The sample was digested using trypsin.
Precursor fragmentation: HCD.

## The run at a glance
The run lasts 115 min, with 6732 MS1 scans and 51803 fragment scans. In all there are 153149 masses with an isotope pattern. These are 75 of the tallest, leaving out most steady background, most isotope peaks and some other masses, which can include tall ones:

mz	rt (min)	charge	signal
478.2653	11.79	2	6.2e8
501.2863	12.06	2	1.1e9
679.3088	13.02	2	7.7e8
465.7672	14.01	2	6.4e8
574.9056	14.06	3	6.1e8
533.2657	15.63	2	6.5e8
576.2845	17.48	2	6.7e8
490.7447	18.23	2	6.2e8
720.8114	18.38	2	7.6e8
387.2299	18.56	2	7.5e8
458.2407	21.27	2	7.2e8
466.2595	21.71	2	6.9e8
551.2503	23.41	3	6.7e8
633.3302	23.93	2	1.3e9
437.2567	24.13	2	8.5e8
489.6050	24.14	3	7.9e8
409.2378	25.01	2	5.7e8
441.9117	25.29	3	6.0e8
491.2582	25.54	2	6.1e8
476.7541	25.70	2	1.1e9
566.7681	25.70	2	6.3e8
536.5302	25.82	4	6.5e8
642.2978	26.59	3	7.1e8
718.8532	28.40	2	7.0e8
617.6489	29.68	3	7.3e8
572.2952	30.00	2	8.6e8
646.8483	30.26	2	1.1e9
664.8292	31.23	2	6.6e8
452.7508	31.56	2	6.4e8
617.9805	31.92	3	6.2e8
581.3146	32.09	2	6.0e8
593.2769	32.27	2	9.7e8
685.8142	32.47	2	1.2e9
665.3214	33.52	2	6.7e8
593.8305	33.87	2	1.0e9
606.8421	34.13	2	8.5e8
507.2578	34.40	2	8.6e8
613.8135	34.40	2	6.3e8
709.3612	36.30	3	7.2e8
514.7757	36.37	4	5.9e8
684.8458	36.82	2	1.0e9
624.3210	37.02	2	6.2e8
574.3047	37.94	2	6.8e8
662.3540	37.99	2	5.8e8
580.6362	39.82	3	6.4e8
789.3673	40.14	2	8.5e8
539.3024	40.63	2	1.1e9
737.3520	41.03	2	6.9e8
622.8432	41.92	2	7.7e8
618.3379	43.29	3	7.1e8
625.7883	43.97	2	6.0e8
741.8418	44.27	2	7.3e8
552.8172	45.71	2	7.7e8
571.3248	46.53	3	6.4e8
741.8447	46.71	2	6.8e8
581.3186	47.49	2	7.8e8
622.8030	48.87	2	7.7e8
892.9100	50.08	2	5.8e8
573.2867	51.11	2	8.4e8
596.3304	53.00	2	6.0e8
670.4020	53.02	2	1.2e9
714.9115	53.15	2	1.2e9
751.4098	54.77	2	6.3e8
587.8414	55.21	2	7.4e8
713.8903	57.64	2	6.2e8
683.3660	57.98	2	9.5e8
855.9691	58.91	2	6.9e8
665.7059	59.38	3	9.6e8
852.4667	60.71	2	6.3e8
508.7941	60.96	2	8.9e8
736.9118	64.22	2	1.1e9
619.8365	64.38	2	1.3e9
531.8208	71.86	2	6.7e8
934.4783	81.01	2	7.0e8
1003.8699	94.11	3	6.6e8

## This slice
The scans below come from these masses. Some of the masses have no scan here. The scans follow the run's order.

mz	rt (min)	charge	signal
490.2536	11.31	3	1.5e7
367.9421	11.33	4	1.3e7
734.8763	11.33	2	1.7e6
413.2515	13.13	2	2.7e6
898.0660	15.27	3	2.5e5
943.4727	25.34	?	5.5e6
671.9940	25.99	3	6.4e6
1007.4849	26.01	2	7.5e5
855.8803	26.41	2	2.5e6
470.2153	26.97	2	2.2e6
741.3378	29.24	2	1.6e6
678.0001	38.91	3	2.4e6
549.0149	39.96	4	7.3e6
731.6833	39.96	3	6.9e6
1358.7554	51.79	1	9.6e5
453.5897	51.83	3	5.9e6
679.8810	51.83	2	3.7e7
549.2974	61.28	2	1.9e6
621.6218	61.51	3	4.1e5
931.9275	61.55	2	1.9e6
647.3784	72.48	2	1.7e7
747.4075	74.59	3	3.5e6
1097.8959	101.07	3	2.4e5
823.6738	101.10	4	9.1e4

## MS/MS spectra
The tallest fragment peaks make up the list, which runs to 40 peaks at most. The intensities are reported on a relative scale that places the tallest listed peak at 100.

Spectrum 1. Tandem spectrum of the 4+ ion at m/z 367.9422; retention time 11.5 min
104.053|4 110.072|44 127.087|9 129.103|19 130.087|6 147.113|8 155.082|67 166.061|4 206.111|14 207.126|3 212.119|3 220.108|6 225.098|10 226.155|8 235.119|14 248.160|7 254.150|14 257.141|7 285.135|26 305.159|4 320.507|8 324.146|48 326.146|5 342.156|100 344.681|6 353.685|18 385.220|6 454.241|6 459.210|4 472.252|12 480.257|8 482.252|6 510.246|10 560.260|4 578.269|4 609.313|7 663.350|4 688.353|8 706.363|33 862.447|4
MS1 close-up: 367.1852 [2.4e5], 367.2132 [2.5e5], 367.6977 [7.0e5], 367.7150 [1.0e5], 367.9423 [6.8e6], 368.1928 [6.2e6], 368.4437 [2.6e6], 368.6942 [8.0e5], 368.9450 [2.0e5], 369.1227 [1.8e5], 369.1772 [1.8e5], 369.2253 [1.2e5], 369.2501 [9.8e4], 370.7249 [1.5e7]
Annotation: [(342.156, "b3"), (155.082, "GP internal"), (324.146, "b3-H2O"), (110.072, "Imm-H"), (706.363, "y6"), (285.135, "b2"), (129.103, "y1-H2O"), (353.685, "y6(2+)"), (235.119, "PH internal"), (254.150, "PGV internal"), (472.252, "y4"), (510.246, "b5"), (225.098, "HS internal"), (127.087, "GP-CO internal"), (480.257, "y9(2+)"), (688.353, "y6-H2O"), (147.113, "y1"), (320.507, "y9(3+)"), (257.141, "a2"), (609.313, "y5"), (248.160, "y2"), (344.681, "y6-H2O(2+)"), (220.108, "b4(2+)"), (482.252, "a5"), (385.220, "y3"), (454.241, "y4-H2O"), (130.087, "y1-NH3"), (326.146, "SHT internal"), (862.447, "y8"), (305.159, "y5(2+)"), (560.260, "PHSHT internal"), (459.210, "PHSH internal"), (207.126, "PH-CO internal")]
Proposed peptide: HFGPAPGVPHSHTK, 0.99

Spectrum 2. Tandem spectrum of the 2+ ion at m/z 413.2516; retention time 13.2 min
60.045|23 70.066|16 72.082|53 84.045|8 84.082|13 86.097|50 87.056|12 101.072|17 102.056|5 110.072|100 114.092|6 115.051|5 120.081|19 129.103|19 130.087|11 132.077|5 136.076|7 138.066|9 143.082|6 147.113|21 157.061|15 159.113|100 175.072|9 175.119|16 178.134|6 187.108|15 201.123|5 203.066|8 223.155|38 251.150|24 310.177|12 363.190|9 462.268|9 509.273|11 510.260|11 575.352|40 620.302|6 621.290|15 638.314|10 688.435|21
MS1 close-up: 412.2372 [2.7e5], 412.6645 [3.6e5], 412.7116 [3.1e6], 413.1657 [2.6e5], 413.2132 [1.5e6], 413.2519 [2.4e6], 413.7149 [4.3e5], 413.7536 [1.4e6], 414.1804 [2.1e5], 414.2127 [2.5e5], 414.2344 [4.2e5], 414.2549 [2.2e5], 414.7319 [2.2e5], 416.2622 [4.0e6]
Annotation: [(110.072, "Imm-H"), (72.082, "Imm-V"), (86.097, "Imm-L/I"), (575.352, "y5"), (223.155, "a2"), (251.150, "b2"), (60.045, "Imm-S"), (688.435, "y6"), (175.119, "y1"), (462.268, "y4"), (201.123, "LS internal")]
Proposed peptide: HLLSTVR, 0.98

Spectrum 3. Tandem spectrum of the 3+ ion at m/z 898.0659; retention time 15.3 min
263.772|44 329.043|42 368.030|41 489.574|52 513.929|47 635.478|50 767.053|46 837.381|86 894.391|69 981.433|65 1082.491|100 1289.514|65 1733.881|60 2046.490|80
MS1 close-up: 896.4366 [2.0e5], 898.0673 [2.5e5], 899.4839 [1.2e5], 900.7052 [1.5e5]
Annotation: [(1082.491, "y12"), (837.381, "y9"), (894.391, "y10"), (981.433, "y11")]
Proposed peptide: GSSAGGAASGTTGASASATSATSGGSASSDASR picked at isotope +2, 0.60; alternatively something else, 0.40

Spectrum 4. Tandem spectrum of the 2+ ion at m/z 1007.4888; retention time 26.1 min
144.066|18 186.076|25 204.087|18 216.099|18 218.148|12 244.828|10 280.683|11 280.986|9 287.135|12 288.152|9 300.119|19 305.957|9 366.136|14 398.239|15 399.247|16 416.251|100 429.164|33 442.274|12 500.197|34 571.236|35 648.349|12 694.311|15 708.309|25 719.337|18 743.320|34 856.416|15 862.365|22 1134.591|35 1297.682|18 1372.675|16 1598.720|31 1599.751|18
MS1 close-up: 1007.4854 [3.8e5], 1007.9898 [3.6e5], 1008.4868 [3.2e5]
Annotation: [(416.251, "y4"), (571.236, "b6"), (1134.591, "y11"), (500.197, "b5"), (743.320, "b8"), (429.164, "b4"), (1598.720, "b16"), (862.365, "b9-H2O"), (300.119, "b3"), (398.239, "y4-H2O"), (218.148, "y2")]
Proposed peptide: (ac)-ADAEAAATHPDHGQAIPTAK, 0.90

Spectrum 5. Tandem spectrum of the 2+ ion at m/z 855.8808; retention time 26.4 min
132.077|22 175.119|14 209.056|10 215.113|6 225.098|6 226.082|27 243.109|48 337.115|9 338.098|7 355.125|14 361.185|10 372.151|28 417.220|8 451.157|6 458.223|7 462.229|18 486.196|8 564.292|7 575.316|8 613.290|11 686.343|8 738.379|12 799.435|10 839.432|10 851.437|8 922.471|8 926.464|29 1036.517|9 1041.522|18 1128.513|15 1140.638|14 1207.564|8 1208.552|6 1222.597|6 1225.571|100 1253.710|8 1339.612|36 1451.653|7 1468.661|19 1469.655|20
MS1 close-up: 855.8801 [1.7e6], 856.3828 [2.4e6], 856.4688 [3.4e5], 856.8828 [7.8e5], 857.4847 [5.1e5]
Annotation: [(1225.571, "y11"), (243.109, "b2"), (1339.612, "y12"), (926.464, "y8"), (372.151, "b3"), (226.082, "b2-NH3"), (1469.655, "y13 13C"), (1468.661, "y13"), (462.229, "y4"), (1128.513, "y10"), (355.125, "b3-NH3"), (175.119, "y1"), (738.379, "y6"), (613.290, "y11(2+)"), (361.185, "y3"), (839.432, "y7"), (575.316, "y5"), (486.196, "b4"), (1207.564, "y11-H2O"), (225.098, "b2-H2O"), (1208.552, "y11-NH3"), (215.113, "a2")]
Proposed peptide: NQENPSDSTYLTGER, 0.99
Probable second peptide in the scan: AGGSGGTGQNATSVFGGAGR (2+, m/z 854.90): y5 417.220, y6 564.292, y9 851.437, y10 922.471, y11 1036.517

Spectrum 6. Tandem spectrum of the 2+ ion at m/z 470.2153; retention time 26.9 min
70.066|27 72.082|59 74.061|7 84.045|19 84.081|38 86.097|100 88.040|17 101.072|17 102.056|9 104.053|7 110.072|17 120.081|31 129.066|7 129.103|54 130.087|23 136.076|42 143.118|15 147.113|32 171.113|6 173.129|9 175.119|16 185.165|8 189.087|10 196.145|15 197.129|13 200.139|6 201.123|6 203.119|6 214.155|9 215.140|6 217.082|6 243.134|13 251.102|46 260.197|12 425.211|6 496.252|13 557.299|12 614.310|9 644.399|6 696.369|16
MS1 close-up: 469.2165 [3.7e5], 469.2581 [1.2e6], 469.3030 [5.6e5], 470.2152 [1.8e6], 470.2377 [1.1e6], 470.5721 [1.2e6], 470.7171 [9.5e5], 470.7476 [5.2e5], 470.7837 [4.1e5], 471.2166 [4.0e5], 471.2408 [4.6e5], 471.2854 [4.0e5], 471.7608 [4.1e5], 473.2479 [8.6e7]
Annotation: none
Proposed peptide: unknown

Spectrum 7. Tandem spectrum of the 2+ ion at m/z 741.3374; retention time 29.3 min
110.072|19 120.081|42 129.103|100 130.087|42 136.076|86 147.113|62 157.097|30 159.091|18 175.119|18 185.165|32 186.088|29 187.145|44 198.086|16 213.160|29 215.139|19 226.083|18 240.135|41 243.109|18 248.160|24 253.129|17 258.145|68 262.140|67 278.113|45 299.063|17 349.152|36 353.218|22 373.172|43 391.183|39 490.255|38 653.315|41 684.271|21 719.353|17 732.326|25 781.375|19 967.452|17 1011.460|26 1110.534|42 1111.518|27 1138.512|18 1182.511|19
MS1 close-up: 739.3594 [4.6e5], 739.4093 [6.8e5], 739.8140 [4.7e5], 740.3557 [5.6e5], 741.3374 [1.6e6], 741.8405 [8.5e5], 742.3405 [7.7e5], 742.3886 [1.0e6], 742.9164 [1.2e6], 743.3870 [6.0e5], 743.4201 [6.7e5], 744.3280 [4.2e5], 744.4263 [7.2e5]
Annotation: [(129.103, "y1-H2O"), (136.076, "Imm-Y"), (262.140, "y2"), (147.113, "y1"), (373.172, "y3-H2O"), (130.087, "y1-NH3"), (653.315, "y5"), (391.183, "y3"), (490.255, "y4"), (732.326, "precursor-H2O(2+)"), (684.271, "b6-NH3"), (781.375, "y6"), (226.083, "b2-NH3"), (159.091, "Imm-W"), (243.109, "b2"), (1138.512, "y9"), (967.452, "y7")]
Proposed peptide: QNTGNWQYVEDK, 0.99

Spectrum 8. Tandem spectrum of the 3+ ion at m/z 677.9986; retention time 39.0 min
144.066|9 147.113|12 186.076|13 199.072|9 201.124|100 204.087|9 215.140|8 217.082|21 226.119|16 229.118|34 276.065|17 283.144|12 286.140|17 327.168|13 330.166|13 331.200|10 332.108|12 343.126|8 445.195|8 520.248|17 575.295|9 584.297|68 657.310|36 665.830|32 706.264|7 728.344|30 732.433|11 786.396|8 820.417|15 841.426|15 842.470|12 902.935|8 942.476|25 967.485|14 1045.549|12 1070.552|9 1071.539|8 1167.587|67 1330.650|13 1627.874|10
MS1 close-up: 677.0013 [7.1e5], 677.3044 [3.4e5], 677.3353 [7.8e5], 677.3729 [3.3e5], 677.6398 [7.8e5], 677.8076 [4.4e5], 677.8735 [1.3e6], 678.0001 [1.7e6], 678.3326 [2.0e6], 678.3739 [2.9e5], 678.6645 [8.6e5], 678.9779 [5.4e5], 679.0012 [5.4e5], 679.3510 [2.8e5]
Annotation: [(201.124, "a2"), (584.297, "y11(2+)"), (1167.587, "y11"), (657.310, "y6"), (229.118, "b2"), (665.830, "y12(2+)"), (728.344, "y7"), (942.476, "y9"), (217.082, "SE internal"), (520.248, "y5"), (286.140, "b3"), (226.119, "PQ internal"), (841.426, "y8"), (330.166, "SEI internal"), (327.168, "PQT internal"), (1330.650, "y12"), (199.072, "SE-H2O internal"), (575.295, "y11-H2O(2+)"), (215.140, "TL internal")]
Proposed peptide: DLGSSEIYPQTLAHSSNGR, 0.99

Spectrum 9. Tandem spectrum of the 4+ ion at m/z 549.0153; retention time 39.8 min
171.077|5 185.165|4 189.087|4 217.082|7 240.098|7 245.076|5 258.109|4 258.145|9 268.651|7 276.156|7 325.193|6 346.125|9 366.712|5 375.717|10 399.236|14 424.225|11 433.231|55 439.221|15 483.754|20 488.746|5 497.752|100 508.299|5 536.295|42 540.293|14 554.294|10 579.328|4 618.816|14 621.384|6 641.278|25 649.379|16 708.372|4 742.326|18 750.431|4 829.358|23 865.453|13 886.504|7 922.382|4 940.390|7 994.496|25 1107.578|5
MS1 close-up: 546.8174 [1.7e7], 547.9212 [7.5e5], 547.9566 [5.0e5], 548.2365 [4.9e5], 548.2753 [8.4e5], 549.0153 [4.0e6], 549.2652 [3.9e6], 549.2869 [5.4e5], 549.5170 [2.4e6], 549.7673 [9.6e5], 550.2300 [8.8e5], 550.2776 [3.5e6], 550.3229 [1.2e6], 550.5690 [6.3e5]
Annotation: [(497.752, "b8(2+)"), (433.231, "b7(2+)"), (536.295, "b4"), (994.496, "b8"), (641.278, "y5"), (829.358, "y7"), (742.326, "y6"), (649.379, "b5"), (439.221, "y3"), (618.816, "b10(2+)"), (399.236, "b3"), (865.453, "b7"), (424.225, "b7-H2O(2+)"), (375.717, "b6(2+)"), (554.294, "b9(2+)"), (258.145, "y2-H2O"), (346.125, "TDE internal"), (217.082, "TD internal"), (240.098, "EQ-H2O internal"), (940.390, "y8-NH3"), (276.156, "y2"), (268.651, "b4(2+)"), (621.384, "a5"), (325.193, "b5(2+)"), (488.746, "b8-H2O(2+)"), (508.299, "a4"), (171.077, "ST-H2O internal"), (245.076, "DE internal"), (1107.578, "b9"), (366.712, "b6-H2O(2+)"), (750.431, "b6"), (258.109, "EQ internal"), (189.087, "ST internal")]
Proposed peptide: RIEHITDEIEQSTSDYEK, 0.99

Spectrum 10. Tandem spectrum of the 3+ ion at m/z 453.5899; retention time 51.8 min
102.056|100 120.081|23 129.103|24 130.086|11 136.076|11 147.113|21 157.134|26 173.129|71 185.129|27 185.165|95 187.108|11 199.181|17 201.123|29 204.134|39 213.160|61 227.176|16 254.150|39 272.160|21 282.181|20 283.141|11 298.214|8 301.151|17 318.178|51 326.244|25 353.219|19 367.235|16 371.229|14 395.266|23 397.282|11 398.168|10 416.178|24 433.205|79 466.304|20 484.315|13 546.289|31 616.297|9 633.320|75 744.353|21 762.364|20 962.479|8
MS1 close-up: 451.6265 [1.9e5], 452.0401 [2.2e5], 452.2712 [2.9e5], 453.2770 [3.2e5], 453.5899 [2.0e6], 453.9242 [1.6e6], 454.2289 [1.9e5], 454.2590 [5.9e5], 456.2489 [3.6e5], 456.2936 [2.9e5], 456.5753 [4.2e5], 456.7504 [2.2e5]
Annotation: [(102.056, "Imm-E"), (185.165, "a2"), (433.205, "y4"), (633.320, "y6"), (173.129, "SL-CO internal"), (213.160, "b2"), (318.178, "y3"), (254.150, "LAS-H2O internal"), (204.134, "y2"), (546.289, "y5"), (201.123, "SL internal"), (185.129, "LA internal"), (157.134, "LA-CO internal"), (326.244, "b3"), (129.103, "y1-H2O"), (416.178, "y4-NH3"), (147.113, "y1"), (272.160, "LAS internal"), (744.353, "y7-H2O"), (762.364, "y7"), (466.304, "b5-H2O"), (301.151, "y3-NH3"), (199.181, "IL-CO internal"), (227.176, "IL internal"), (484.315, "b5"), (130.086, "y1-NH3"), (187.108, "y2-NH3"), (397.282, "b4"), (616.297, "y6-NH3"), (298.214, "ILA internal"), (962.479, "y9")]
Proposed peptide: VILASLESLDNGK, 0.99

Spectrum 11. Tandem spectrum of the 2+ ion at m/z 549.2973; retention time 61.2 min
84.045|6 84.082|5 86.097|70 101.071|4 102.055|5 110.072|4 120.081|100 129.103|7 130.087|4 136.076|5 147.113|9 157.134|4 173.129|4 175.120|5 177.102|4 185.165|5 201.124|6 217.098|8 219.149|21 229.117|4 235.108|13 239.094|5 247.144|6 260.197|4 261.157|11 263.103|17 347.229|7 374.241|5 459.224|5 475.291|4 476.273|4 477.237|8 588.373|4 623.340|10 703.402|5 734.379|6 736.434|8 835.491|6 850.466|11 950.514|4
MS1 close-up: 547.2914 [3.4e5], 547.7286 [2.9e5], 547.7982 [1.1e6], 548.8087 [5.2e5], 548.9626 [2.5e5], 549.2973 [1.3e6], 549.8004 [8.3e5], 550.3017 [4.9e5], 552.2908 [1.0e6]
Annotation: [(120.081, "Imm-F"), (86.097, "Imm-L/I"), (263.103, "b2"), (235.108, "a2"), (623.340, "y5"), (147.113, "y1"), (477.237, "LFES internal"), (129.103, "y1-H2O"), (347.229, "y3"), (84.045, "Imm-E-H2O"), (835.491, "y7"), (201.124, "SL internal"), (84.082, "Imm-K-NH3"), (102.055, "Imm-E"), (476.273, "y4"), (130.087, "y1-NH3"), (173.129, "SL-CO internal"), (260.197, "y2"), (950.514, "y8")]
Proposed peptide: FDVLFESLK, 0.99
Probable second peptide in the scan: VFFDITIGGK (2+, m/z 548.81): b2 247.144, y3 261.157, y4 374.241, y5 475.291, y6 588.373, y7 703.402, y8 850.466

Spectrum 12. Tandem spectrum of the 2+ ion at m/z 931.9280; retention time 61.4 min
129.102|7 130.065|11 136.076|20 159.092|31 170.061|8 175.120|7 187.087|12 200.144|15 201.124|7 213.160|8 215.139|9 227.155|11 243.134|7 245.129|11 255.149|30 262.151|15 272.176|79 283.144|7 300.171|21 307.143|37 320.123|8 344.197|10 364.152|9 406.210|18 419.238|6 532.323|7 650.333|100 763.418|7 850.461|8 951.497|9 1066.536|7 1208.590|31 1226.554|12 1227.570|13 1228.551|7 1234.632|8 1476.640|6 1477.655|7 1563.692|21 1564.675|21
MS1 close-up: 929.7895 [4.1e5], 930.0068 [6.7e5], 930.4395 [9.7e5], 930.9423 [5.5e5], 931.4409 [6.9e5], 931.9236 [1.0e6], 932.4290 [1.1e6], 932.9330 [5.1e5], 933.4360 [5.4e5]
Annotation: [(650.333, "y5"), (272.176, "a2"), (307.143, "y2"), (159.092, "Imm-W"), (300.171, "b2"), (1563.692, "y13"), (136.076, "Imm-Y"), (406.210, "y3"), (1226.554, "y10"), (245.129, "PF internal"), (344.197, "PFV internal"), (951.497, "y8"), (1477.655, "y12 13C"), (201.124, "IS internal"), (129.102, "y1-H2O"), (763.418, "y6"), (1476.640, "y12")]
Proposed peptide: WISSYC(cam)DTSLPFVC(cam)K, 0.99

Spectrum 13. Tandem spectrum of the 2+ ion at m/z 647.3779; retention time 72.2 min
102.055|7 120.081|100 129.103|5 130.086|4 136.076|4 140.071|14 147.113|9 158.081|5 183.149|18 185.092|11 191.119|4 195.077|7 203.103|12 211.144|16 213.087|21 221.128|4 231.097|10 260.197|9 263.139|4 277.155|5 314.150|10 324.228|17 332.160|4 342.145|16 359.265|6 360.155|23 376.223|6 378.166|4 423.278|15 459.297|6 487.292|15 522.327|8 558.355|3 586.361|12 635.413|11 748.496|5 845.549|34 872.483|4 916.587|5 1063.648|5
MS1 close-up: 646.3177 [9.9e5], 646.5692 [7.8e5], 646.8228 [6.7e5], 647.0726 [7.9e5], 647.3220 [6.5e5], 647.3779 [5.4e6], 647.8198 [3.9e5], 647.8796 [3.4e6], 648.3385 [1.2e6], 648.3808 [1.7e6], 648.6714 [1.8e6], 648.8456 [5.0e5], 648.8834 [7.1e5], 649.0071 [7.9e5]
Annotation: [(120.081, "Imm-F"), (845.549, "y7"), (360.155, "b3-H2O"), (213.087, "b2-H2O"), (183.149, "PI-CO internal"), (324.228, "PIL internal"), (211.144, "PI internal"), (487.292, "PILY internal"), (423.278, "y7(2+)"), (203.103, "a2"), (586.361, "PILYV internal"), (635.413, "y5"), (231.097, "b2"), (260.197, "y2"), (147.113, "y1"), (522.327, "y4"), (102.055, "a1"), (359.265, "y3"), (376.223, "LYV internal"), (916.587, "y8"), (129.103, "y1-H2O"), (748.496, "y6"), (277.155, "LY internal"), (1063.648, "y9"), (130.086, "y1-NH3"), (378.166, "b3"), (136.076, "Imm-Y"), (263.139, "YV internal")]
Proposed peptide: ETFAPILYVLK, 0.99

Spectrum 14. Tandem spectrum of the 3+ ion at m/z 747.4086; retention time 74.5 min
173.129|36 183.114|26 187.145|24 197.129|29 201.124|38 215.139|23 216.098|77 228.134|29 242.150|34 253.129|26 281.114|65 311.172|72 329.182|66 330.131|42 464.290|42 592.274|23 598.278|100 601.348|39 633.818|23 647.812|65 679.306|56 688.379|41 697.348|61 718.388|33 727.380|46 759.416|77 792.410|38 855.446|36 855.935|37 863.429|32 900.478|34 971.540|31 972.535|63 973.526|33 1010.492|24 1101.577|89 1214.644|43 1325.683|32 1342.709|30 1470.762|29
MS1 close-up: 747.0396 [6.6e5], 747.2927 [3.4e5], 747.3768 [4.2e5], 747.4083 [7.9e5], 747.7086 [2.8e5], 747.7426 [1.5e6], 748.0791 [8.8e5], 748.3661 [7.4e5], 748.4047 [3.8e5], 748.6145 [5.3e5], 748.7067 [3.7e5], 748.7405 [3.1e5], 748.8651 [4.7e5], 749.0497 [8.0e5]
Annotation: [(1101.577, "y10"), (759.416, "y7"), (216.098, "SQ internal"), (311.172, "b3-H2O"), (329.182, "b3"), (972.535, "y9"), (727.380, "y13-NH3(2+)"), (1214.644, "y11"), (464.290, "y4"), (688.379, "y6"), (601.348, "y5"), (201.124, "b2"), (173.129, "a2"), (242.150, "QI internal"), (1325.683, "y12-NH3"), (1342.709, "y12"), (197.129, "TL-H2O internal"), (1470.762, "y13"), (228.134, "IN internal"), (183.114, "b2-H2O"), (187.145, "TL-CO internal"), (215.139, "TL internal")]
Proposed peptide: LSQINTLQQLENVASHGFLK, 0.99

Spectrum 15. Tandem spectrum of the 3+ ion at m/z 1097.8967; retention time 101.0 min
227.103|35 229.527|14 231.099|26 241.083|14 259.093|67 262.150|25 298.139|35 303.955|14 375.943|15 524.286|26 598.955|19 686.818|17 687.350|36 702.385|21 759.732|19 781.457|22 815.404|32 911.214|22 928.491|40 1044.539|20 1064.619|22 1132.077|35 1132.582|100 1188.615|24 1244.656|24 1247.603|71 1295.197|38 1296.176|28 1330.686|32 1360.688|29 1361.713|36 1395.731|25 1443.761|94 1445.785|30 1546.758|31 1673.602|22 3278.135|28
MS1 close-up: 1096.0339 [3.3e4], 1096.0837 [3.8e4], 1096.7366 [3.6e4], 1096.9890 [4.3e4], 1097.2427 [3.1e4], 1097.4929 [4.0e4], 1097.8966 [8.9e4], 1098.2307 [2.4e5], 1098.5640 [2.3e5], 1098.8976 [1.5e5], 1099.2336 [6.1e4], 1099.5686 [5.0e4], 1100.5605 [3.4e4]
Annotation: [(1132.582, "y9"), (1443.761, "y25(2+)"), (1247.603, "y10"), (259.093, "b2"), (928.491, "y7"), (1295.197, "y22(2+)"), (687.350, "y5"), (298.139, "PEA internal"), (227.103, "PE internal"), (815.404, "y6"), (1330.686, "y23(2+)"), (1546.758, "y13"), (1360.688, "y11"), (231.099, "a2"), (524.286, "y4"), (262.150, "y2"), (1244.656, "y21(2+)"), (1044.539, "y18-H2O(2+)"), (241.083, "b2-H2O")]
Proposed peptide: EEFPEATIIRPSVIYGELDGFIQYYVSR, 0.99

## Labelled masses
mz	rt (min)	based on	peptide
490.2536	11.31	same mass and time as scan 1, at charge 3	HFGPAPGVPHSHTK
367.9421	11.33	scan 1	HFGPAPGVPHSHTK
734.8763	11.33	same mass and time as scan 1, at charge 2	HFGPAPGVPHSHTK
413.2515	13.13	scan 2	HLLSTVR
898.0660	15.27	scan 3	GSSAGGAASGTTGASASATSATSGGSASSDASR picked at isotope +2 (uncertain)
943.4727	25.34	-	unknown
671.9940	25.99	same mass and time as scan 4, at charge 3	(ac)-ADAEAAATHPDHGQAIPTAK
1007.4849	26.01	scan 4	(ac)-ADAEAAATHPDHGQAIPTAK
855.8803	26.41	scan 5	NQENPSDSTYLTGER
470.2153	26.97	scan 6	unknown
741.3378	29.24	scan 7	QNTGNWQYVEDK
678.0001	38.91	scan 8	DLGSSEIYPQTLAHSSNGR
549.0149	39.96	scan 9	RIEHITDEIEQSTSDYEK
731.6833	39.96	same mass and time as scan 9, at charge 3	RIEHITDEIEQSTSDYEK
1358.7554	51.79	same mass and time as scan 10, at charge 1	VILASLESLDNGK
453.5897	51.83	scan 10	VILASLESLDNGK
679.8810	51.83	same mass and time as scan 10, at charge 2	VILASLESLDNGK
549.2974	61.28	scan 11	FDVLFESLK
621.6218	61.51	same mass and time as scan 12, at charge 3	WISSYC(cam)DTSLPFVC(cam)K
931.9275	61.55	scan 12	WISSYC(cam)DTSLPFVC(cam)K
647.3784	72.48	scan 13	ETFAPILYVLK
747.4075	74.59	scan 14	LSQINTLQQLENVASHGFLK
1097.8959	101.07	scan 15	EEFPEATIIRPSVIYGELDGFIQYYVSR
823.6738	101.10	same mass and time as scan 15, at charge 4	EEFPEATIIRPSVIYGELDGFIQYYVSR